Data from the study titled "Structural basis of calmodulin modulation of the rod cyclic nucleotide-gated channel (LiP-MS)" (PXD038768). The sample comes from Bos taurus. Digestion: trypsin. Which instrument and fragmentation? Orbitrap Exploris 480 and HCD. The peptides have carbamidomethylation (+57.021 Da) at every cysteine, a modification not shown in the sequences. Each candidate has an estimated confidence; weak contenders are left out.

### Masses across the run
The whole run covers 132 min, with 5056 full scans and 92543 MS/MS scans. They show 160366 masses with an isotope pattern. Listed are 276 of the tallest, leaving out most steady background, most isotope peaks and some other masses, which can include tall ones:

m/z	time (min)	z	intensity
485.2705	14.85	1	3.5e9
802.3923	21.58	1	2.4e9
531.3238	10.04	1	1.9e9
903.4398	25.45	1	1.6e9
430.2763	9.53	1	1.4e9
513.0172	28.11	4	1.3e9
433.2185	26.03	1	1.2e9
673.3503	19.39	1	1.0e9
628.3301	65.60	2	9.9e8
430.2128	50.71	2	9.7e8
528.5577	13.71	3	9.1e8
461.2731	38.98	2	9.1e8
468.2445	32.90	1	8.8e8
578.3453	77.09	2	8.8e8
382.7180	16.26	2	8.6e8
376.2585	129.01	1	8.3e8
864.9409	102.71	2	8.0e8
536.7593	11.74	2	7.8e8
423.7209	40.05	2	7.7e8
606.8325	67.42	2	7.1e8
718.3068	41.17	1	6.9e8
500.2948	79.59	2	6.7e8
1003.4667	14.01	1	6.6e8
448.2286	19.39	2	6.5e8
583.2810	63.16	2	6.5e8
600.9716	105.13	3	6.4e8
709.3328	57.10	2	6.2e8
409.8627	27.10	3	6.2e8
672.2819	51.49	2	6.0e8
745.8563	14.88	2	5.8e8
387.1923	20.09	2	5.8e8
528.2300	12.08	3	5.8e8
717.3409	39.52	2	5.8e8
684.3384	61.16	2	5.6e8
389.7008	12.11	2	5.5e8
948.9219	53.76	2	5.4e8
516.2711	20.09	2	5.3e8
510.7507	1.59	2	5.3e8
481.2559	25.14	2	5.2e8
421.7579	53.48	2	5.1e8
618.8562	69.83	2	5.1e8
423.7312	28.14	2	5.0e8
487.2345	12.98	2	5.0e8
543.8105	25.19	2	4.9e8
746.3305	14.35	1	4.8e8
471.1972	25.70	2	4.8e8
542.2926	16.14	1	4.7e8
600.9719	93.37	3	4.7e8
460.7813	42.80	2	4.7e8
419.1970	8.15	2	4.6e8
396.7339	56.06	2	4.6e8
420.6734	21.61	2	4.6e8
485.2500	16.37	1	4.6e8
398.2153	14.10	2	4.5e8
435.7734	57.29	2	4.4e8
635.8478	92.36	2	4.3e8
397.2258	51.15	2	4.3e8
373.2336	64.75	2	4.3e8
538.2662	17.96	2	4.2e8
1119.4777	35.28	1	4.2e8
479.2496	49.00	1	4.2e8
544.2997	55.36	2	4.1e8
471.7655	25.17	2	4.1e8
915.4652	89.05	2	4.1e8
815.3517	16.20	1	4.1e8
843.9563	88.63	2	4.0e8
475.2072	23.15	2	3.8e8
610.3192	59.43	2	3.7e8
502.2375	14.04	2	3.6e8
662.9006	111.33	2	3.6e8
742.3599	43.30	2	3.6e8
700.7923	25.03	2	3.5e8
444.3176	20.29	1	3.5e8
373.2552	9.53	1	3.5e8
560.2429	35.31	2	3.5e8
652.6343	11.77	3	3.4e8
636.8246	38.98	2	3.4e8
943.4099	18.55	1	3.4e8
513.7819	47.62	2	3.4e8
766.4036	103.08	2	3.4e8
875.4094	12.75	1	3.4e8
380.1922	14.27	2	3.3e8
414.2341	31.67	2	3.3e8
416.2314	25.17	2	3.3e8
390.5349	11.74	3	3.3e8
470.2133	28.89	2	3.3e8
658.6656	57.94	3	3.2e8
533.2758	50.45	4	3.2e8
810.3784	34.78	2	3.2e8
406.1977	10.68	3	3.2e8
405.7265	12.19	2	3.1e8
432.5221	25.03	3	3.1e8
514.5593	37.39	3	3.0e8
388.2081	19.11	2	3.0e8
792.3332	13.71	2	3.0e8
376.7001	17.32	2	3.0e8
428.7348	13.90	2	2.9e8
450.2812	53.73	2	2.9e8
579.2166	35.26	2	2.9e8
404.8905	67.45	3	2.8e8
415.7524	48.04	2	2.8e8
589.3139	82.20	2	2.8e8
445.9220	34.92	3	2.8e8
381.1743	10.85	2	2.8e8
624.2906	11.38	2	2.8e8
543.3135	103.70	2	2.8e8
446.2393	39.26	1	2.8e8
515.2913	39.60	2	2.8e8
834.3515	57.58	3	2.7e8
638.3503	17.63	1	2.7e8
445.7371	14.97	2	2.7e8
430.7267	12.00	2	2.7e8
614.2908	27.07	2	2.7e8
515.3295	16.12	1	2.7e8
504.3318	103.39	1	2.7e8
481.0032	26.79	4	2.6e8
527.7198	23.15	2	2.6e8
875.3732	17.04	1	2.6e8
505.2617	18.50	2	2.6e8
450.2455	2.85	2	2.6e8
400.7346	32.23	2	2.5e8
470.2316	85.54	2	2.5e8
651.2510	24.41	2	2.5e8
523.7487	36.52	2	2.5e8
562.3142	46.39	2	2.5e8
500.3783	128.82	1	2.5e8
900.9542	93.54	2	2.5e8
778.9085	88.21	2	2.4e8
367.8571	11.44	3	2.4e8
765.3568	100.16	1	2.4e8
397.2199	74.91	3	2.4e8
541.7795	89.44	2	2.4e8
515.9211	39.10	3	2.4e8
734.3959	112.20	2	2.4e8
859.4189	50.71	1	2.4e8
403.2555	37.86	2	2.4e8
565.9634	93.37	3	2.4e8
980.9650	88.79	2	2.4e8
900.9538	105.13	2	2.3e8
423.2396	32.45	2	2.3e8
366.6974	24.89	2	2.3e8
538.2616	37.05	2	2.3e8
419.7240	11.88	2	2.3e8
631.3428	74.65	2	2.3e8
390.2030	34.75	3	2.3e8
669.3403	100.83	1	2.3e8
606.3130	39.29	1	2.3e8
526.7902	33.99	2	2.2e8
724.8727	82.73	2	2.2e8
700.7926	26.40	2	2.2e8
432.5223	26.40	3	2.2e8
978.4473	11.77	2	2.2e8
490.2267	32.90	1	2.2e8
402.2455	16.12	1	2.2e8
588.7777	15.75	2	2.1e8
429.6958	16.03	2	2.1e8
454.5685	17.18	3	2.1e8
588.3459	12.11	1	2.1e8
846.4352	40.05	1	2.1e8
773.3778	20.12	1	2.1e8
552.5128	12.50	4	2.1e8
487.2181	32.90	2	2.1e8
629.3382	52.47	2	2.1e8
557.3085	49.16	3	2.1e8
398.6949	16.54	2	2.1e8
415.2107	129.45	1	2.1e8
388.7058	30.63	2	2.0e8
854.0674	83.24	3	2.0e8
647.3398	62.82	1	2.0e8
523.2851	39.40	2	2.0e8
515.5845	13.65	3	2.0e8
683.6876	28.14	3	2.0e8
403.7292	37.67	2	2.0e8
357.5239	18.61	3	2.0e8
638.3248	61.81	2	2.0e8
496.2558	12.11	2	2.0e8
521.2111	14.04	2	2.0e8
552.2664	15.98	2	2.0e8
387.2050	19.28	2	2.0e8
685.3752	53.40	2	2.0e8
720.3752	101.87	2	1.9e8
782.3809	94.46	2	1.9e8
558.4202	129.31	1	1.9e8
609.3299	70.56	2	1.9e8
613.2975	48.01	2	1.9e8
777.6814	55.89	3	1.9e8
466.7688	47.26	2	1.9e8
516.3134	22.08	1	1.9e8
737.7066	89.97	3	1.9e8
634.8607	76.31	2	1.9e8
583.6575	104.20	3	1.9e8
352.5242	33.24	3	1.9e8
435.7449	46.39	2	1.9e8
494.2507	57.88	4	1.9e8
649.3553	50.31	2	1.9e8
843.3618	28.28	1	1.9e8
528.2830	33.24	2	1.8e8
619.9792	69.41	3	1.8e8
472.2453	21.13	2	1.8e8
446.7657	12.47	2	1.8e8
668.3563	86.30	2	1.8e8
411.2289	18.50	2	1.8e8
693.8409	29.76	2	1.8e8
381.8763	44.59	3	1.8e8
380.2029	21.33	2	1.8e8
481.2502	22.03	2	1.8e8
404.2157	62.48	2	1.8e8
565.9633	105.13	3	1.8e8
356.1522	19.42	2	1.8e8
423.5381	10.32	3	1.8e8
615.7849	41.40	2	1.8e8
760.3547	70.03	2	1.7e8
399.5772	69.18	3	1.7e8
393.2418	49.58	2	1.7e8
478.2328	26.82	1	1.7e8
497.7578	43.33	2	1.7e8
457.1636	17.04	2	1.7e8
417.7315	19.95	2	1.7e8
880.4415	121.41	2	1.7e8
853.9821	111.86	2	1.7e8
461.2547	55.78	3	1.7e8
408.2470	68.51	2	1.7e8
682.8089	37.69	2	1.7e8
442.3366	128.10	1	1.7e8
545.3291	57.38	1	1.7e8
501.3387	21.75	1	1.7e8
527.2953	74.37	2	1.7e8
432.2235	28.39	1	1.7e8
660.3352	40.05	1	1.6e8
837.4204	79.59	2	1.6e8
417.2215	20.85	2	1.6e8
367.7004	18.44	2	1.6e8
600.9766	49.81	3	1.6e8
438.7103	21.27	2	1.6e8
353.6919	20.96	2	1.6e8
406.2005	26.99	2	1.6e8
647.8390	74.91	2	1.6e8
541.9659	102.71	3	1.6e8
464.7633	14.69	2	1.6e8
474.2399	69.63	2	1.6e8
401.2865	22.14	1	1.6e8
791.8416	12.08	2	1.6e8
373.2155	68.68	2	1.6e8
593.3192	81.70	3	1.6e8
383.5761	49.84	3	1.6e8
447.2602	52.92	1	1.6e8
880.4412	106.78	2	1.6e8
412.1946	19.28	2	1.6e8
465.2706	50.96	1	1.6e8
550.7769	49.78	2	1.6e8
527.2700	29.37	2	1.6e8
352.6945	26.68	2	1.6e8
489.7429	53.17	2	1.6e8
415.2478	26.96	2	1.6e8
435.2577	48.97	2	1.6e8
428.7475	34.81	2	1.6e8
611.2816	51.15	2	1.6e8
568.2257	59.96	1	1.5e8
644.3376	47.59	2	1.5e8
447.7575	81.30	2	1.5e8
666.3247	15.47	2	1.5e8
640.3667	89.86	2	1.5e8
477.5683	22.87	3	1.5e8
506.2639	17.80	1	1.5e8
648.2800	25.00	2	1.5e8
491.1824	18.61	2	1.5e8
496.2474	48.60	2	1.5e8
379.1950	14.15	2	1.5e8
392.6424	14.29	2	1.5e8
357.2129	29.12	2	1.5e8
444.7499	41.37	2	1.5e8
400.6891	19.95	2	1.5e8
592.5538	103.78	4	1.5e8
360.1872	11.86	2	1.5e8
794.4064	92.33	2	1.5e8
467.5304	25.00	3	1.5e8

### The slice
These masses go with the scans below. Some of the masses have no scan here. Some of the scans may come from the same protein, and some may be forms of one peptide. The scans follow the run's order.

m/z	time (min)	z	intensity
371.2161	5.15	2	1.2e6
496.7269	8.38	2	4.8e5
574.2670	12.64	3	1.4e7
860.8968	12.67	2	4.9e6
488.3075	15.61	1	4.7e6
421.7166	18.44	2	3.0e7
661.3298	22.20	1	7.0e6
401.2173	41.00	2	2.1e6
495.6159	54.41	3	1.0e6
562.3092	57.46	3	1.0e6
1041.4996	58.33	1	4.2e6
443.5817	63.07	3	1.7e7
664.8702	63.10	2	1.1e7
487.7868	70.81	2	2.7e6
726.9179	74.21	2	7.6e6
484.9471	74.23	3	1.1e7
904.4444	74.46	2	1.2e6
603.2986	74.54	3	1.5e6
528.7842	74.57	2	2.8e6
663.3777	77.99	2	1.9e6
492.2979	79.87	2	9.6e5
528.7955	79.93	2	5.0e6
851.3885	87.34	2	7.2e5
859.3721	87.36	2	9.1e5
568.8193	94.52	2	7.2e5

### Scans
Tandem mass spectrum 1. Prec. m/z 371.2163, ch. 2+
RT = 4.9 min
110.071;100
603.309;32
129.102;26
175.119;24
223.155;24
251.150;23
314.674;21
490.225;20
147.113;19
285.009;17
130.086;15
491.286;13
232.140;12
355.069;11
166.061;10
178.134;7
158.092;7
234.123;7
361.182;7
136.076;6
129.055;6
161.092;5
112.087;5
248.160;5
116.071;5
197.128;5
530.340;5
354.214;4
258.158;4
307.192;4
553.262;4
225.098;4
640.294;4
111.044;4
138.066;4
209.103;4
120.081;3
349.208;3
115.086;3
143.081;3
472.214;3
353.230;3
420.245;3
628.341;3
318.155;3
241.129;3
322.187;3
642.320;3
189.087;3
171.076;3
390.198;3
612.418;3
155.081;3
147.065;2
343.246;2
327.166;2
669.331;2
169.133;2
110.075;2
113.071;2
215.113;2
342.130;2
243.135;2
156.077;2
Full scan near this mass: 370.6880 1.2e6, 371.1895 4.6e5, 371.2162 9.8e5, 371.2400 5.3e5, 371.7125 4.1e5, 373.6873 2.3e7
Ion assignments:
mz,ion
110.071,imm H
115.086,AA-CO internal
129.102,y1-H2O
130.086,y1-NH3
143.081,AA internal
147.113,y1
209.103,HA internal
223.155,a2
248.160,y2
251.150,b2
314.674,y6^2
322.187,b3
349.208,y3
420.245,y4
491.286,y5
628.341,y6
Suggested sequence: LHAATTK (confidence 99%)

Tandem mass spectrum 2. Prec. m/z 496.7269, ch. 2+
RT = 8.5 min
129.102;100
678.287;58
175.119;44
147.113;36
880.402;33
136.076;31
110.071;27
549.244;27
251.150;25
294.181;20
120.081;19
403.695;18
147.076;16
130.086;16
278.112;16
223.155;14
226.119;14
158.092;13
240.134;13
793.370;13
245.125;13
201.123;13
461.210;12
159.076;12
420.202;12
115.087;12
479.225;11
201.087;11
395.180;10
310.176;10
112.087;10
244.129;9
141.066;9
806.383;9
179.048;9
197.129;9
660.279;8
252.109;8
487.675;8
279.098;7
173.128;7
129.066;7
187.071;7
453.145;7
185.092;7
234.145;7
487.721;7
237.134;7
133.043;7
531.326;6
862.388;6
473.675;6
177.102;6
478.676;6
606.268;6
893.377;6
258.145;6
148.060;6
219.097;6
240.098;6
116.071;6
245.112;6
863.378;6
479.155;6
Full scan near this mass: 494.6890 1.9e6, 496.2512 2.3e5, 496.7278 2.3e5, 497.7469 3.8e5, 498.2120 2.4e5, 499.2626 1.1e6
Ion assignments:
mz,ion
112.087,imm R-NH3
158.092,y1-NH3
159.076,a2
175.119,y1
187.071,b2
395.180,y6-NH3^2
403.695,y6^2
420.202,y3
461.210,y7^2
487.721,parent-H2O^2
549.244,y4
660.279,y5-H2O
678.287,y5
806.383,y6
Suggested sequence: ADKEEMNR (confidence 99%)

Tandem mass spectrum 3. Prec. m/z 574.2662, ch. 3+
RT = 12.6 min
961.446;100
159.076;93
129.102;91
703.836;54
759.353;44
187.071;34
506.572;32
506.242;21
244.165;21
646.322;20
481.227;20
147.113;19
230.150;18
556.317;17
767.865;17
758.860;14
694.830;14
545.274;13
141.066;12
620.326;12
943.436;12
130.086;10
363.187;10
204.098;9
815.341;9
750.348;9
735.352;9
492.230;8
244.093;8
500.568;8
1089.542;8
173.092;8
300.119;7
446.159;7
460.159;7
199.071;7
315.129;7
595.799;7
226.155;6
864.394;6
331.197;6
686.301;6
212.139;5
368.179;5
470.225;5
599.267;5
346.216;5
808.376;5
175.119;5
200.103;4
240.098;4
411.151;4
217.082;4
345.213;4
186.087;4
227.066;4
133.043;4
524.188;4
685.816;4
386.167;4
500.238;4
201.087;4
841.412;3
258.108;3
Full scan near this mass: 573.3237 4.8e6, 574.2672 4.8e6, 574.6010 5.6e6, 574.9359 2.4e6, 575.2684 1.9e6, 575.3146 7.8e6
Ion assignments:
mz,ion
129.102,y1-H2O
130.086,y1-NH3
147.113,y1
159.076,a2
173.092,y3-H2O^2
187.071,b2
199.071,DT-H2O internal
200.103,AQ internal
212.139,TK-H2O internal
217.082,DT internal
226.155,KP internal
230.150,TK internal
244.093,QD internal
315.129,b3
331.197,TTK internal
363.187,y3
368.179,y6^2
470.225,KPED internal
481.227,y8^2
492.230,y4
545.274,y9^2
595.799,y10^2
599.267,PEDKE internal
620.326,y5
646.322,y11^2
686.301,PEDKES internal
694.830,y12-H2O^2
703.836,y12^2
735.352,y6
758.860,y13-H2O^2
759.353,y13-NH3^2
767.865,y13^2
864.394,y7
943.436,y8-H2O
961.446,y8
1089.542,y9
Suggested sequence: DAQDTTKPEDKESEK (confidence 75%); else none of these (confidence 25%)

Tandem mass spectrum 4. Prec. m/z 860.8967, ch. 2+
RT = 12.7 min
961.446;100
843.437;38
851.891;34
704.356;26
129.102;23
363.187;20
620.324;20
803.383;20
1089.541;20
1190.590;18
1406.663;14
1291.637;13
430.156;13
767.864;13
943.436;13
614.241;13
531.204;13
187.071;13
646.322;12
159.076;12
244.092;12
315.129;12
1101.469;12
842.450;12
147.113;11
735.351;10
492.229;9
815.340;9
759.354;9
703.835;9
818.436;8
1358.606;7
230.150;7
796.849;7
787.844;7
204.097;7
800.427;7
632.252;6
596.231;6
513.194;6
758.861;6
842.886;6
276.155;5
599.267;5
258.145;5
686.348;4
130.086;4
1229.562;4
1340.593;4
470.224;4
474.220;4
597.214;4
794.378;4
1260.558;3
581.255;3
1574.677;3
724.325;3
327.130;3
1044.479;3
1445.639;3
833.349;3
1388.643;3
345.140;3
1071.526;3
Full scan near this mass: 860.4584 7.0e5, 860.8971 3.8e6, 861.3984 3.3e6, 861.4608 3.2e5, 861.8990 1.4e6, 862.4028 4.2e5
Ion assignments:
mz,ion
129.102,y1-H2O
130.086,y1-NH3
147.113,y1
159.076,a2
187.071,b2
230.150,TK internal
244.092,QD internal
258.145,y2-H2O
276.155,y2
315.129,b3
327.130,QDT-H2O internal
345.140,QDT internal
363.187,y3
430.156,b4
470.224,KPED internal
474.220,y4-H2O
492.229,y4
513.194,b5-H2O
531.204,b5
599.267,PEDKE internal
614.241,b6-H2O
620.324,y5
632.252,b6
646.322,y11^2
703.835,y12^2
735.351,y6
758.861,y13-H2O^2
759.354,y13-NH3^2
767.864,y13^2
787.844,b14^2
794.378,y14-H2O^2
803.383,y14^2
851.891,parent-H2O^2
943.436,y8-H2O
961.446,y8
1071.526,y9-H2O
1089.541,y9
1101.469,b10
1190.590,y10
1229.562,b11
1291.637,y11
1340.593,b12-H2O
1358.606,b12
1388.643,y12-H2O
1406.663,y12
1445.639,b13
1574.677,b14
Suggested sequence: DAQDTTKPEDKESEK (confidence 75%); else none of these (confidence 25%)

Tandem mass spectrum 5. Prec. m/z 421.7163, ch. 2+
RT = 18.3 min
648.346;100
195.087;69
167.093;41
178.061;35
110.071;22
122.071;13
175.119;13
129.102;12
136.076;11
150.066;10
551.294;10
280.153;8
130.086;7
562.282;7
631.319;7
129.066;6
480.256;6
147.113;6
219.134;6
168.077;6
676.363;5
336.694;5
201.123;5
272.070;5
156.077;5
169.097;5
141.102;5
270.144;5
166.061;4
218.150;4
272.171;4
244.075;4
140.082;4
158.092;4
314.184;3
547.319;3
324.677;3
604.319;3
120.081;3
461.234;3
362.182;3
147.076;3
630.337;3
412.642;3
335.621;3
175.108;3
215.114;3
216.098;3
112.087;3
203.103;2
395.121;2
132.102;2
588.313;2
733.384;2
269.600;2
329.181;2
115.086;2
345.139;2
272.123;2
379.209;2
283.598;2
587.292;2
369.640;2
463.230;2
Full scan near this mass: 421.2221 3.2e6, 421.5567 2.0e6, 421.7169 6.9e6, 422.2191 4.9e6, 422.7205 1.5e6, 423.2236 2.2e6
Ion assignments:
mz,ion
110.071,imm H
112.087,imm R-NH3
120.081,imm F
141.102,PA-CO internal
158.092,y1-NH3
167.093,a2
169.097,PA internal
175.119,y1
195.087,b2
215.114,y2-NH3
270.144,PAT internal
324.677,y6^2
362.182,y3-NH3
379.209,y3
463.230,y4-NH3
480.256,y4
551.294,y5
630.337,y6-H2O
631.319,y6-NH3
648.346,y6
Suggested sequence: GHPATFGR (confidence 99%)

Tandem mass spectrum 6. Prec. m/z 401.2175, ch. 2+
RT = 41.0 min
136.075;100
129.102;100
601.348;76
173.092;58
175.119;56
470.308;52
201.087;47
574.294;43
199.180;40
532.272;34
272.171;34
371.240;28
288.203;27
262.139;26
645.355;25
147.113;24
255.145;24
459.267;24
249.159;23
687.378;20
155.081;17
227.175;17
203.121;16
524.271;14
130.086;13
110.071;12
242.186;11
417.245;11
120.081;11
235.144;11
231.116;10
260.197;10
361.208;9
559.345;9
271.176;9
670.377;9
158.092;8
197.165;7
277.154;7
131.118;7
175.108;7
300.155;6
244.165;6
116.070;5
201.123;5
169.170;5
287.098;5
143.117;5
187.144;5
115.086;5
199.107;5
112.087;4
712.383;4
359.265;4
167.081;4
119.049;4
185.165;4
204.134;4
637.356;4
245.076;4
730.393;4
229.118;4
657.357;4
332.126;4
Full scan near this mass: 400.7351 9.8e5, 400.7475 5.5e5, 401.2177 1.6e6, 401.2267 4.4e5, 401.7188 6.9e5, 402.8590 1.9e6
Ion assignments:
mz,ion
112.087,imm R-NH3
158.092,y1-NH3
173.092,a2
175.119,y1
201.087,b2
255.145,y2-NH3
272.171,y2
332.126,b3
371.240,y3
470.308,y4
601.348,y5
712.383,y6-H2O
730.393,y6
Suggested sequence: AEMVVPR (confidence 99%)

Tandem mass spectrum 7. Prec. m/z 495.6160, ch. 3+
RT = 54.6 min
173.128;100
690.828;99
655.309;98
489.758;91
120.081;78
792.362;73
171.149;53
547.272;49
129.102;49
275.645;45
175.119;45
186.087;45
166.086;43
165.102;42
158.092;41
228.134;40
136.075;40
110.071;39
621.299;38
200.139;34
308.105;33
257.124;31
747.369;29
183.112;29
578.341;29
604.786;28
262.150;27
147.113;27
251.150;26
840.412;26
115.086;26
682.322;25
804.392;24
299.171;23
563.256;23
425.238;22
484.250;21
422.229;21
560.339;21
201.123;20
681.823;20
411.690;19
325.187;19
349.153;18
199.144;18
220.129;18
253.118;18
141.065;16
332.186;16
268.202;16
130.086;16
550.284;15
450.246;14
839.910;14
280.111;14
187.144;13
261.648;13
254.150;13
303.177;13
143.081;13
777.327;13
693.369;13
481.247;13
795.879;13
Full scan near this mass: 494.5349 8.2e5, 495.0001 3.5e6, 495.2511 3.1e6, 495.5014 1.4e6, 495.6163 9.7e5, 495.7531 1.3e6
Ion assignments:
mz,ion
110.071,imm H
129.102,y1-H2O
130.086,y1-NH3
136.075,imm Y
147.113,y1
275.645,b4^2
332.186,b5^2
422.229,b3
550.284,b4
560.339,y6
Suggested sequence: RQHQLYVGVLGSK (confidence 60%); else none of these (confidence 40%)

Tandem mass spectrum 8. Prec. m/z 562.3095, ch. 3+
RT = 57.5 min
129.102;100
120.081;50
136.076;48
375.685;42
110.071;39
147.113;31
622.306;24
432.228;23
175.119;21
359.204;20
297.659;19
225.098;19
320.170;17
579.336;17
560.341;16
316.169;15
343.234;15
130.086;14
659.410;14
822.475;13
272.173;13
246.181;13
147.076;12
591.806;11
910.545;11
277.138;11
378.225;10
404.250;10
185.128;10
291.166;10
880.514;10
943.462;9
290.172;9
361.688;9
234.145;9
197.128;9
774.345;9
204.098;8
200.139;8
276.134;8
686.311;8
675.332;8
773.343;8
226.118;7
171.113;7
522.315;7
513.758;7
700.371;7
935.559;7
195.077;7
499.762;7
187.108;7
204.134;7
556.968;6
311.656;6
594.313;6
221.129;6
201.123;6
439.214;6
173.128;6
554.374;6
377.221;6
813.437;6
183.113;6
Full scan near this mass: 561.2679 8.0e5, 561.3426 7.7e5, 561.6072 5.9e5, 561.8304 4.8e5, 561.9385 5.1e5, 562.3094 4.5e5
Ion assignments:
mz,ion
110.071,imm H
129.102,y1-H2O
130.086,y1-NH3
136.076,imm Y
147.113,y1
234.145,y2
291.166,y3
311.656,b5^2
375.685,b6^2
404.250,y4
432.228,b7^2
513.758,b8^2
560.341,y6
591.806,b10^2
594.313,a5
622.306,b5
659.410,y7
822.475,y8
935.559,y9
Suggested sequence: AERQHQLYVGVLGSK (confidence 99%)

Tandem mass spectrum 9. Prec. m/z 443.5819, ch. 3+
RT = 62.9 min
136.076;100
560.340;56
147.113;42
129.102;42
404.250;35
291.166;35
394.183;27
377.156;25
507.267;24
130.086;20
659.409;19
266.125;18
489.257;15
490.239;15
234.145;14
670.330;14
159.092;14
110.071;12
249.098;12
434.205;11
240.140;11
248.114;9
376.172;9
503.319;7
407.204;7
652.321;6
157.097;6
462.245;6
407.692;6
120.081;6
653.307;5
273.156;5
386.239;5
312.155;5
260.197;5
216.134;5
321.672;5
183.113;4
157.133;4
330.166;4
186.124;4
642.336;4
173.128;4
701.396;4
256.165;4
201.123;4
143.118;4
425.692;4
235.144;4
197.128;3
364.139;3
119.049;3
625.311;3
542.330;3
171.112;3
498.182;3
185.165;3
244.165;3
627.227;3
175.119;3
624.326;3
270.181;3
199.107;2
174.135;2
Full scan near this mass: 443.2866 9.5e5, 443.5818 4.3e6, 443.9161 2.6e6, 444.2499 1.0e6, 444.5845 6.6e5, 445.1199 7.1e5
Relative to scan 8, this peptide measures about 356.18 Da lighter. Recurring here: scan 8's y1, y2, y3, y4, y6 and y7. Shifted by that mass: that scan's b5 to 266.125 (b2 here).
Ion assignments:
mz,ion
110.071,imm H
129.102,y1-H2O
130.086,y1-NH3
136.076,imm Y
143.118,LG-CO internal
147.113,y1
157.097,VG internal
171.112,LG internal
216.134,y2-H2O
234.145,y2
248.114,b2-H2O
249.098,b2-NH3
256.165,VGV internal
266.125,b2
270.181,GVL internal
273.156,y3-H2O
291.166,y3
376.172,b3-H2O
377.156,b3-NH3
386.239,y4-H2O
394.183,b3
404.250,y4
489.257,b4-H2O
490.239,b4-NH3
503.319,y5
507.267,b4
542.330,y6-H2O
560.340,y6
642.336,a5
652.321,b5-H2O
653.307,b5-NH3
659.409,y7
670.330,b5
Suggested sequence: QHQLYVGVLGSK (confidence 99%)

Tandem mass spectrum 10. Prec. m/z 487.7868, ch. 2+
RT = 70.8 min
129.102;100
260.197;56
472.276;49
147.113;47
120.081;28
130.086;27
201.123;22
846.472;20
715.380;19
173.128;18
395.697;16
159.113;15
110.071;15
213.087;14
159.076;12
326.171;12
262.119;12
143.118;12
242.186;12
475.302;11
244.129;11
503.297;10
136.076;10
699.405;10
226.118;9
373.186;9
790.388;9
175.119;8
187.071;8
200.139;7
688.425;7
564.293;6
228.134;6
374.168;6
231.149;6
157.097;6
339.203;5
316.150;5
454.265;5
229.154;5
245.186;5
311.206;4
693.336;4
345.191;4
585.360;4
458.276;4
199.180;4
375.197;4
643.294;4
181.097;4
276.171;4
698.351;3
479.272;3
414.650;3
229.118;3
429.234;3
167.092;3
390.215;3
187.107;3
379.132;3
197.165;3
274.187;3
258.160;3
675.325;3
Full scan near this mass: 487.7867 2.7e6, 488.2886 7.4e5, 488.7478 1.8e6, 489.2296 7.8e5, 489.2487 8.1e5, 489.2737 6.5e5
Ion assignments:
mz,ion
120.081,imm F
129.102,y1-H2O
130.086,y1-NH3
147.113,y1
200.139,NI-CO internal
201.123,DL-CO internal
213.087,PD internal
228.134,NI internal
229.118,DL internal
242.186,y2-H2O
258.160,b2-H2O
260.197,y2
262.119,FN internal
276.171,b2
326.171,IPD internal
373.186,b3-NH3
390.215,b3
454.265,y4-H2O
472.276,y4
475.302,a4
479.272,parent-NH3^2
503.297,b4
585.360,y5
698.351,b6-NH3
699.405,y6
715.380,b6
846.472,y7
Suggested sequence: KFNIPDLK (confidence 99%)

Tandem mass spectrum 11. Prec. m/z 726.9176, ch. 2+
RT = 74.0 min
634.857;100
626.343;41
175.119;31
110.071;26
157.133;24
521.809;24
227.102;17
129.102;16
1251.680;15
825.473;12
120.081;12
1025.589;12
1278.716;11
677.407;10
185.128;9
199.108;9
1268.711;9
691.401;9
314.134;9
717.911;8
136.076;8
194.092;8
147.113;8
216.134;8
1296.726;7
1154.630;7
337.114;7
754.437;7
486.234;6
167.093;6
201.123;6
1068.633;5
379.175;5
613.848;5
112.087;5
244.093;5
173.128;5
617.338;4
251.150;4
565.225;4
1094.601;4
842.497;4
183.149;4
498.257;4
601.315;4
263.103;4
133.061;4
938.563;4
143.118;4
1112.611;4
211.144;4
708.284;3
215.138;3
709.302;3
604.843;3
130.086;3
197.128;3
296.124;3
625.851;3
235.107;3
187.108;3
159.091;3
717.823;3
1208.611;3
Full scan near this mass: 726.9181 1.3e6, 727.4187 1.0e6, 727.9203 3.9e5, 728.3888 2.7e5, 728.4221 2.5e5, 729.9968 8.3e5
Ion assignments:
mz,ion
112.087,imm R-NH3
157.133,a2
173.128,SL-CO internal
175.119,y1
183.149,LP-CO internal
185.128,b2
199.108,PE-CO internal
201.123,SL internal
211.144,LP internal
227.102,PE internal
296.124,PES-H2O internal
314.134,PES internal
498.257,b5
521.809,y9^2
625.851,y11-H2O^2
626.343,y11-NH3^2
634.857,y11^2
691.401,y12^2
717.911,parent-H2O^2
754.437,y6-NH3
825.473,y7-NH3
842.497,y7
1025.589,y9-NH3
1154.630,y10-NH3
1251.680,y11-NH3
1268.711,y11
1278.716,b12
Suggested sequence: ALPESLAQQALRR (confidence 99%)

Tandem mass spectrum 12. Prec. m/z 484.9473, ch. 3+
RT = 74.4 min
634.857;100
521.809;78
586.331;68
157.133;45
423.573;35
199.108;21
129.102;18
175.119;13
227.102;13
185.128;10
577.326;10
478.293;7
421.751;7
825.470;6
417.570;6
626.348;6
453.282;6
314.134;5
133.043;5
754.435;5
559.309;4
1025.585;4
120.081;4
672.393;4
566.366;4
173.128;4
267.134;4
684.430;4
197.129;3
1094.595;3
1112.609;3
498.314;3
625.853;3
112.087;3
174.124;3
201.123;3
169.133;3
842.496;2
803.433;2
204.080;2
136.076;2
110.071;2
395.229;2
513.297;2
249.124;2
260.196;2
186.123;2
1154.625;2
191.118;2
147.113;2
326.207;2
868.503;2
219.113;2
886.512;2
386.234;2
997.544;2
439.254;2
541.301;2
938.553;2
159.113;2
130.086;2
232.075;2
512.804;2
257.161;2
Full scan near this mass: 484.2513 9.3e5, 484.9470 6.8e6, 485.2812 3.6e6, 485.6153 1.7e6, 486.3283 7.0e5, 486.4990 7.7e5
The same neutral mass as scan 11, in a different charge state and at about the same time. Recurring here: scan 11's b2, y1, y7, y9^2 and y11^2.
Ion assignments:
mz,ion
112.087,imm R-NH3
157.133,a2
173.128,SL-CO internal
175.119,y1
185.128,b2
199.108,PE-CO internal
201.123,SL internal
227.102,PE internal
314.134,PES internal
386.234,y6^2
421.751,y7^2
423.573,y11^3
478.293,y8^2
498.314,y4-NH3
512.804,y9-H2O^2
513.297,y9-NH3^2
521.809,y9^2
577.326,y10-H2O^2
586.331,y10^2
625.853,y11-H2O^2
626.348,y11-NH3^2
634.857,y11^2
754.435,y6-NH3
825.470,y7-NH3
842.496,y7
938.553,y8-NH3
1025.585,y9-NH3
1154.625,y10-NH3
Suggested sequence: ALPESLAQQALRR (confidence 99%)

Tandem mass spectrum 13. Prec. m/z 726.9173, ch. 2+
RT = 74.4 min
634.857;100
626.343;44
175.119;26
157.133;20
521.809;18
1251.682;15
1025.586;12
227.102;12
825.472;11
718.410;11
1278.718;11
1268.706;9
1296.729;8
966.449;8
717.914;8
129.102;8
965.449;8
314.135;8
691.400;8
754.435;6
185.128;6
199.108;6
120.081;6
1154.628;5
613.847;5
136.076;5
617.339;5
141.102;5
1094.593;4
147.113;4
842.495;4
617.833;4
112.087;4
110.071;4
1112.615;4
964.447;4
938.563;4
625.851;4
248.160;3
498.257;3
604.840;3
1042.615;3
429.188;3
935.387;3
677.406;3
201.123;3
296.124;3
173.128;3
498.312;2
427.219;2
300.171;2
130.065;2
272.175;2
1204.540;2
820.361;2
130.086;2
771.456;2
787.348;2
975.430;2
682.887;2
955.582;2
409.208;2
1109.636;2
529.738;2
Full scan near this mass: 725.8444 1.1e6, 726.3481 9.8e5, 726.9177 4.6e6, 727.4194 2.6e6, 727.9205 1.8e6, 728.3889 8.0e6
The same neutral mass as scan 12, at another charge and at about the same time. Shared peaks include scan 12's b2, y1, y7, y9^2 and y11^2.
Ion assignments:
mz,ion
112.087,imm R-NH3
157.133,a2
173.128,SL-CO internal
175.119,y1
185.128,b2
199.108,PE-CO internal
201.123,SL internal
227.102,PE internal
296.124,PES-H2O internal
314.135,PES internal
427.219,LPES internal
498.257,b5
498.312,y4-NH3
521.809,y9^2
625.851,y11-H2O^2
626.343,y11-NH3^2
634.857,y11^2
682.887,y12-NH3^2
691.400,y12^2
717.914,parent-H2O^2
718.410,parent-NH3^2
754.435,y6-NH3
771.456,y6
825.472,y7-NH3
842.495,y7
955.582,y8
1025.586,y9-NH3
1042.615,y9
1154.628,y10-NH3
1251.682,y11-NH3
1268.706,y11
1278.718,b12
Suggested sequence: ALPESLAQQALRR (confidence 99%)

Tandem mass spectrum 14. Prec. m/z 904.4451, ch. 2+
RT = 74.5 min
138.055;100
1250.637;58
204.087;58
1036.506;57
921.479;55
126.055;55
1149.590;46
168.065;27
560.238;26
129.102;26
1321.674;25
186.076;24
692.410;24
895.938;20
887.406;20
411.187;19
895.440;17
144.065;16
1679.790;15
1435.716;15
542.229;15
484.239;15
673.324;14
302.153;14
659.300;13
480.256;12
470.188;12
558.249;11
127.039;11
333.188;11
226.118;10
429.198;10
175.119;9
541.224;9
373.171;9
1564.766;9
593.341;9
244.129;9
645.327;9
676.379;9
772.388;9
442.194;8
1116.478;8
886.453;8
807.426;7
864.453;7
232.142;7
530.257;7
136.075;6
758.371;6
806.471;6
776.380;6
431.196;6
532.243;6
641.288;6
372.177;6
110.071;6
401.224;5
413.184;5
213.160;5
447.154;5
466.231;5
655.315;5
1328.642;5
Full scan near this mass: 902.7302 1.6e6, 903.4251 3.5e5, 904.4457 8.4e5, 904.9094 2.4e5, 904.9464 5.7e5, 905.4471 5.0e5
Ion assignments:
mz,ion
175.119,y1
213.160,VL internal
226.118,b2-H2O
232.142,y2
244.129,b2
333.188,y3
373.171,b3
470.188,b4-NH3
480.256,y4
530.257,a5
541.224,b5-NH3
558.249,b5
593.341,y5
641.288,b6-H2O
659.300,b6
692.410,y6
772.388,b7
864.453,y8
887.406,b8
895.440,parent-H2O^2
895.938,parent-NH3^2
921.479,y9
1036.506,y10
1116.478,b11
1149.590,y11
1250.637,y12
1321.674,y13
1328.642,b13
1435.716,y14
1564.766,y15
1679.790,y16
Suggested sequence: KDENATLDGGDVLFTGR (confidence 99%)

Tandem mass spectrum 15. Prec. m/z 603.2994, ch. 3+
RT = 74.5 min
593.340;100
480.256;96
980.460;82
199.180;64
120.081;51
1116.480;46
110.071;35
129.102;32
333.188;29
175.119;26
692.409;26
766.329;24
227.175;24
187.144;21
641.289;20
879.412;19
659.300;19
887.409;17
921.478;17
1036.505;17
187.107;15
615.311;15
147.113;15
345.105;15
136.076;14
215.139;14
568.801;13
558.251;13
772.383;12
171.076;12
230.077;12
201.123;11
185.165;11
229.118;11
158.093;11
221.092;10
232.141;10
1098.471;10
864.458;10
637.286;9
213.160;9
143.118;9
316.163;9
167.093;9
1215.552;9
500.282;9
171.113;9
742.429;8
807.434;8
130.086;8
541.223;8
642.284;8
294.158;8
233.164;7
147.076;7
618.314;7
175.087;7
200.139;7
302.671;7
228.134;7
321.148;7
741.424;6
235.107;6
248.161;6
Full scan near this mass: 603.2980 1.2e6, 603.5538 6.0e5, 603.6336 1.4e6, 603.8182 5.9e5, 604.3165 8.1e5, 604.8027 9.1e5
The same neutral mass as scan 14, at another charge and at about the same time. The peaks in common include that scan's y2, y3, y4, y5, y6, y8, y9 and y10.
Ion assignments:
mz,ion
120.081,imm F
158.093,y1-NH3
175.119,y1
185.165,VL-CO internal
187.144,TL-CO internal
201.123,LD-CO internal
213.160,VL internal
215.139,TL internal
229.118,LD internal
230.077,DGG internal
232.141,y2
235.107,b4-H2O^2
316.163,y3-NH3
321.148,b6-H2O^2
333.188,y3
345.105,DGGD internal
480.256,y4
541.223,b5-NH3
558.251,b5
593.340,y5
641.289,b6-H2O
659.300,b6
692.409,y6
772.383,b7
807.434,y7
864.458,y8
887.409,b8
921.478,y9
1036.505,y10
1098.471,b11-H2O
1116.480,b11
1215.552,b12
Suggested sequence: KDENATLDGGDVLFTGR (confidence 99%)

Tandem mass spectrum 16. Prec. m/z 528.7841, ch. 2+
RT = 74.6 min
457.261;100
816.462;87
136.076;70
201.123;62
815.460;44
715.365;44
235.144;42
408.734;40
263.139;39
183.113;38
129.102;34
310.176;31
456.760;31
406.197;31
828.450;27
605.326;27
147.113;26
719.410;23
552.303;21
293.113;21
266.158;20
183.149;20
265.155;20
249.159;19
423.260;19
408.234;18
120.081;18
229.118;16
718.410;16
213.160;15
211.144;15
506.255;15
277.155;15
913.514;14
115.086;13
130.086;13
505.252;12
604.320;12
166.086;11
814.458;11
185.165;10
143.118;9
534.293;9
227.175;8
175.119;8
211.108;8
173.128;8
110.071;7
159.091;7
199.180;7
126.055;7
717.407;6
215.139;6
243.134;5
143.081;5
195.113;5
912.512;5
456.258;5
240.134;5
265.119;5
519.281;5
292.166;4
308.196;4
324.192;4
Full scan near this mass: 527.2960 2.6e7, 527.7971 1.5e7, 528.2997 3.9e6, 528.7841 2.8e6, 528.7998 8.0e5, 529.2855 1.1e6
Ion assignments:
mz,ion
129.102,y1-H2O
130.086,y1-NH3
136.076,imm Y
147.113,y1
201.123,a2
211.108,b2-H2O
229.118,b2
292.166,y2-H2O
310.176,y2
324.192,b3-H2O
406.197,LYE internal
423.260,y3
519.281,LYEL internal
534.293,y4-H2O
552.303,y4
715.365,y5
828.450,y6
Suggested sequence: EVLYELYK (confidence 99%)

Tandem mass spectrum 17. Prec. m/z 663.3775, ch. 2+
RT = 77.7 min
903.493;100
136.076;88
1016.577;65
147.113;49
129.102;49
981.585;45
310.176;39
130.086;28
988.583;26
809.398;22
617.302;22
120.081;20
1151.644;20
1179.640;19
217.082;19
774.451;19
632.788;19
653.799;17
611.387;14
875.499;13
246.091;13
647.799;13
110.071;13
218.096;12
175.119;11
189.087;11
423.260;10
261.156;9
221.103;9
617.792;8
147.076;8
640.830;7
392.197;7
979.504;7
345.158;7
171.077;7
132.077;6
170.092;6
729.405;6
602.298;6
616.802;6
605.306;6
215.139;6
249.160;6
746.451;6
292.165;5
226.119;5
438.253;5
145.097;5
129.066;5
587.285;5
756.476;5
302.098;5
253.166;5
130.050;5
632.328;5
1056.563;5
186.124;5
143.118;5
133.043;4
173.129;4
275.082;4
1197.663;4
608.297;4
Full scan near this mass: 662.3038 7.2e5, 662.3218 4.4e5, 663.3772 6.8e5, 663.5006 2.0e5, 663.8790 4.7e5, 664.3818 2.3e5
Relative to scan 16, this peptide measures about 269.19 Da heavier. Recurring here: scan 16's y1, y2 and y3.
Ion assignments:
mz,ion
129.102,y1-H2O
130.086,y1-NH3
136.076,imm Y
147.113,y1
253.166,b2-NH3
292.165,y2-H2O
310.176,y2
423.260,y3
611.387,b5
746.451,a6
774.451,b6
875.499,a7
903.493,b7
988.583,a8
1016.577,b8
1056.563,y8
1151.644,a9
1179.640,b9
Suggested sequence: LREVLYELYK (confidence 99%)

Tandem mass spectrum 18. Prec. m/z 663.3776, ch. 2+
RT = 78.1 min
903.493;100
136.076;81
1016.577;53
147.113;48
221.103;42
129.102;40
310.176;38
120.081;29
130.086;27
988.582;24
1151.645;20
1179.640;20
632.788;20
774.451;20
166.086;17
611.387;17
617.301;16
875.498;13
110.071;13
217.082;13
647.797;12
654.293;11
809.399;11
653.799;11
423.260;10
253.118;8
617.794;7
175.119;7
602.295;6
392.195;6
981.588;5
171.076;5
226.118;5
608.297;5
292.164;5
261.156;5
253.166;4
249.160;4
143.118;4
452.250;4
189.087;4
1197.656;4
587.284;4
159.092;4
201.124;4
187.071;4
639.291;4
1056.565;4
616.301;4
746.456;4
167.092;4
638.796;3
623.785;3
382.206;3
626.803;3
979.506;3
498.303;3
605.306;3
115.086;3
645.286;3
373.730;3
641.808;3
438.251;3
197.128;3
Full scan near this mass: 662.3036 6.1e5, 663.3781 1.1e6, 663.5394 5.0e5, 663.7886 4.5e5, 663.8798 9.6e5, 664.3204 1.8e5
Same precursor as scan 17 and at about the same time. The peaks in common include scan 17's b6, b7, b8, b9, y1, y2, y3 and y8.
Ion assignments:
mz,ion
129.102,y1-H2O
130.086,y1-NH3
136.076,imm Y
147.113,y1
253.166,b2-NH3
292.164,y2-H2O
310.176,y2
382.206,b3-NH3
423.260,y3
452.250,b7^2
498.303,b4
611.387,b5
746.456,a6
774.451,b6
875.498,a7
903.493,b7
988.582,a8
1016.577,b8
1056.565,y8
1151.645,a9
1179.640,b9
Suggested sequence: LREVLYELYK (confidence 99%)

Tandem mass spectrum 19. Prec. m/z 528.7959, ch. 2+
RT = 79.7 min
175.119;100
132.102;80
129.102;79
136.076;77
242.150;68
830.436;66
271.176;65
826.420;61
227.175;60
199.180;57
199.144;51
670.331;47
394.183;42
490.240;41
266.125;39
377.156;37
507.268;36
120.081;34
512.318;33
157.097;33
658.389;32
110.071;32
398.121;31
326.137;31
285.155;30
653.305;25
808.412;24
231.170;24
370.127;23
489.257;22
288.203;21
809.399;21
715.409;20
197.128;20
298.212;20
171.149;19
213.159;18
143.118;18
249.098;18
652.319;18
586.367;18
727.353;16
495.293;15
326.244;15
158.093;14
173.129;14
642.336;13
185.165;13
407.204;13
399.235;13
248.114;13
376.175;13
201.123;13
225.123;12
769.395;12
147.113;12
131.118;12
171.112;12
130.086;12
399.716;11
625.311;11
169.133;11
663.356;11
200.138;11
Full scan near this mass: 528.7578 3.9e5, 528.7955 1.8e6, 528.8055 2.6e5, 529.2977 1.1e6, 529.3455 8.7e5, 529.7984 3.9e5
Compared with scan 9, the neutral mass is about 272.15 Da lighter. Shared peaks include that scan's b2, b3, b4 and b5. Moved by the same mass: scan 9's y4 to 132.102 (y1 here), y5 to 231.170 (y2 here).
Ion assignments:
mz,ion
110.071,imm H
132.102,y1
136.076,imm Y
213.159,y2-H2O
231.170,y2
248.114,b2-H2O
249.098,b2-NH3
266.125,b2
376.175,b3-H2O
377.156,b3-NH3
394.183,b3
489.257,b4-H2O
490.240,b4-NH3
507.268,b4
642.336,a5
652.319,b5-H2O
653.305,b5-NH3
670.331,b5
769.395,b6
808.412,b7-H2O
809.399,b7-NH3
826.420,b7
Suggested sequence: QHQLYVGVL (confidence 99%)

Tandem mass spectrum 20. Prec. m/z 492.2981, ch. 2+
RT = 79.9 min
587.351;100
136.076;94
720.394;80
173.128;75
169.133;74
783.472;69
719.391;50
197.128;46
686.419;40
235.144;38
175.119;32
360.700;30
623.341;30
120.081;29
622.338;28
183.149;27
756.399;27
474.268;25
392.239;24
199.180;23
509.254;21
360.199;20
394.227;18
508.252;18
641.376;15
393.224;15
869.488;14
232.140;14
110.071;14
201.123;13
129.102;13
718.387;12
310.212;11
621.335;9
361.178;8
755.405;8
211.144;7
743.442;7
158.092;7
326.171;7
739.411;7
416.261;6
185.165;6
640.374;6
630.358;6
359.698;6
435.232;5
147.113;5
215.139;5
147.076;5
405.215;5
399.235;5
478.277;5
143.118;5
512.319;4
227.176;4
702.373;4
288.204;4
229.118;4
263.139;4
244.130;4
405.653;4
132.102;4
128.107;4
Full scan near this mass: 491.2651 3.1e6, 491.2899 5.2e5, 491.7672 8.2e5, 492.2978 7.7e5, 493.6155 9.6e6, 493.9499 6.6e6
Ion assignments:
mz,ion
158.092,y1-NH3
173.128,a2
175.119,y1
201.123,b2
232.140,y2
310.212,IPV internal
392.239,y7^2
474.268,y4
587.351,y5
686.419,y6
783.472,y7
Suggested sequence: SIPVLLEGR (confidence 99%)

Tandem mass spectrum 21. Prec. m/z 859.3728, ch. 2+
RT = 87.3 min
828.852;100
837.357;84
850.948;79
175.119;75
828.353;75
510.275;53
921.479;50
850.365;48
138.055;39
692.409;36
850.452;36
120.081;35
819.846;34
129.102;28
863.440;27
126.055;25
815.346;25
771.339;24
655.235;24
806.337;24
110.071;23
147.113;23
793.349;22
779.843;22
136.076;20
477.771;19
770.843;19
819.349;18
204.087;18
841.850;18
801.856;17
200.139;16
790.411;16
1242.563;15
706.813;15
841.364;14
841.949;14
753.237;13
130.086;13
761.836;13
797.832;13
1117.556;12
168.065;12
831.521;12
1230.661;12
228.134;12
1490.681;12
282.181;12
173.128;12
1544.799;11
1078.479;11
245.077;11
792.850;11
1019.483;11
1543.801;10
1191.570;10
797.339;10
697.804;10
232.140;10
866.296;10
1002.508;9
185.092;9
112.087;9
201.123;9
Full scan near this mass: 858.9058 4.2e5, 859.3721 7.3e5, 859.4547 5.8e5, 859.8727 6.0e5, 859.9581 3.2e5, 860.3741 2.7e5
Ion assignments:
mz,ion
112.087,imm R-NH3
120.081,imm F
175.119,y1
232.140,y2
245.077,b2
692.409,y6
790.411,y7-NH3
792.850,y15-H2O^2
793.349,y15-NH3^2
801.856,y15^2
850.365,parent-H2O^2
921.479,y9
Suggested sequence: DENATLDGGDVLFTGR + a calcium ion in place of two protons (+37.947 Da) (site open) (confidence 30%); else none of these (confidence 70%)

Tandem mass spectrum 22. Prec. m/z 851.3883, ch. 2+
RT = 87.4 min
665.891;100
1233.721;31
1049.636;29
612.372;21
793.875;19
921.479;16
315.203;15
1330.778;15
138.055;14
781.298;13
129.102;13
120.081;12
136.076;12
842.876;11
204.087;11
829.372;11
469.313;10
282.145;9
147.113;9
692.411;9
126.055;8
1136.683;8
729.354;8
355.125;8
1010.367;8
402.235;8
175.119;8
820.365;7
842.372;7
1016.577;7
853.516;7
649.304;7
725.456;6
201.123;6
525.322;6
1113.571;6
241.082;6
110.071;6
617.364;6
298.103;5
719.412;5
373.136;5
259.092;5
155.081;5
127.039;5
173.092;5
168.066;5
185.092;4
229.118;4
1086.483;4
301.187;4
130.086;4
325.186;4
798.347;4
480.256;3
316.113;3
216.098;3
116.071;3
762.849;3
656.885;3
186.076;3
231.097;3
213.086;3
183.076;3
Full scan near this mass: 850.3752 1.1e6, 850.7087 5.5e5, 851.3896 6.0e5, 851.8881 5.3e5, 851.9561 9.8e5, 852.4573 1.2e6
Ion assignments: no ion series assigned
Suggested sequence: no reliable match

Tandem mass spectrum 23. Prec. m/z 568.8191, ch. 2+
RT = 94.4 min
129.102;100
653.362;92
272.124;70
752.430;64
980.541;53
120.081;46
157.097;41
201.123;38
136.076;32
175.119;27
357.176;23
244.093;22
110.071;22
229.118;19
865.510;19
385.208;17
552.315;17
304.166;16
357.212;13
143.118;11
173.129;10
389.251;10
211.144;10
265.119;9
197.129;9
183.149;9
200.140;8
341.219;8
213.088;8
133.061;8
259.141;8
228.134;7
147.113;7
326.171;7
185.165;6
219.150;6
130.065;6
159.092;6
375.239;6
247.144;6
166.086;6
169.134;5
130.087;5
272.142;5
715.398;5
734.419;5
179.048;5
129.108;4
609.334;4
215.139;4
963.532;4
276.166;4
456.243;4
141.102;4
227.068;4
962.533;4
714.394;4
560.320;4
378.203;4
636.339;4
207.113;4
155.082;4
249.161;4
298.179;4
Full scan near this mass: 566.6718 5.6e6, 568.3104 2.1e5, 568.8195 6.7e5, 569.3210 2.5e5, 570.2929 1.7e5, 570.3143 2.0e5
Ion assignments:
mz,ion
129.102,a2
136.076,imm Y
157.097,b2
173.129,VT-CO internal
175.119,y1
197.129,IT-H2O internal
201.123,VT internal
215.139,IT internal
229.118,DL internal
259.141,y2-NH3
265.119,TY internal
272.124,b3
276.166,y2
357.212,a4
378.203,TYI internal
385.208,b4
389.251,y3
552.315,y4
636.339,y5-NH3
653.362,y5
734.419,y6-H2O
752.430,y6
865.510,y7
980.541,y8
Suggested sequence: GVDLVTYITR (confidence 99%)

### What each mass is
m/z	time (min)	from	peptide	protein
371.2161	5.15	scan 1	LHAATTK	ATP6V1C1
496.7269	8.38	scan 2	ADKEEMNR	ATP6V1C1
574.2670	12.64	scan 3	DAQDTTKPEDKESEK (uncertain)	-
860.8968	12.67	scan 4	DAQDTTKPEDKESEK (uncertain)	-
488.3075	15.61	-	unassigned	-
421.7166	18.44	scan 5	GHPATFGR	DDAH1
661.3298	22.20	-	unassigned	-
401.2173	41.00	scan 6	AEMVVPR	ATP6V1C1
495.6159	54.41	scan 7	RQHQLYVGVLGSK (uncertain)	DDAH1, if the peptide is right
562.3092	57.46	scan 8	AERQHQLYVGVLGSK	DDAH1
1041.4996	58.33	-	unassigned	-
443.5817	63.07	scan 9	QHQLYVGVLGSK	DDAH1
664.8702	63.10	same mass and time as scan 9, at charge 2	QHQLYVGVLGSK	DDAH1
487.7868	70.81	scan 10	KFNIPDLK	ATP6V1C1
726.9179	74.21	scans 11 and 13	ALPESLAQQALRR	DDAH1
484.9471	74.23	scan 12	ALPESLAQQALRR	DDAH1
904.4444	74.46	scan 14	KDENATLDGGDVLFTGR	DDAH1
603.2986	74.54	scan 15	KDENATLDGGDVLFTGR	DDAH1
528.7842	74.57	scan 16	EVLYELYK	ATP6V1C1
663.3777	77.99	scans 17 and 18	LREVLYELYK	ATP6V1C1
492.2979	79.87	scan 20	SIPVLLEGR	DDX31
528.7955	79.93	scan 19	QHQLYVGVL	DDAH1
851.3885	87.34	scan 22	unassigned	-
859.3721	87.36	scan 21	DENATLDGGDVLFTGR plus a calcium ion in place of two protons (+37.947 Da), site not determined (only a guess)	DDAH1, if the peptide is right
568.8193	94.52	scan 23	GVDLVTYITR	ATP6V1C1

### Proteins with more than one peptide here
- Scans 1, 2, 6, 10, 16, 17, 18 and 23: 7 peptides of V-type proton ATPase subunit C 1 (ATP6V1C1, P21282). These scans cover residues 22-28, 37-44, 95-104, 205-211, 260-267 and 331-340 of its 382 residues.
- Scans 5, 8, 9, 11, 12, 13, 14, 15 and 19: 6 peptides of N(G),N(G)-dimethylarginine dimethylaminohydrolase 1 (DDAH1, P56965). These scans cover residues 5-12, 20-32, 43-57 and 120-136 of its 285 residues. Scans 7 and 21 may belong here too.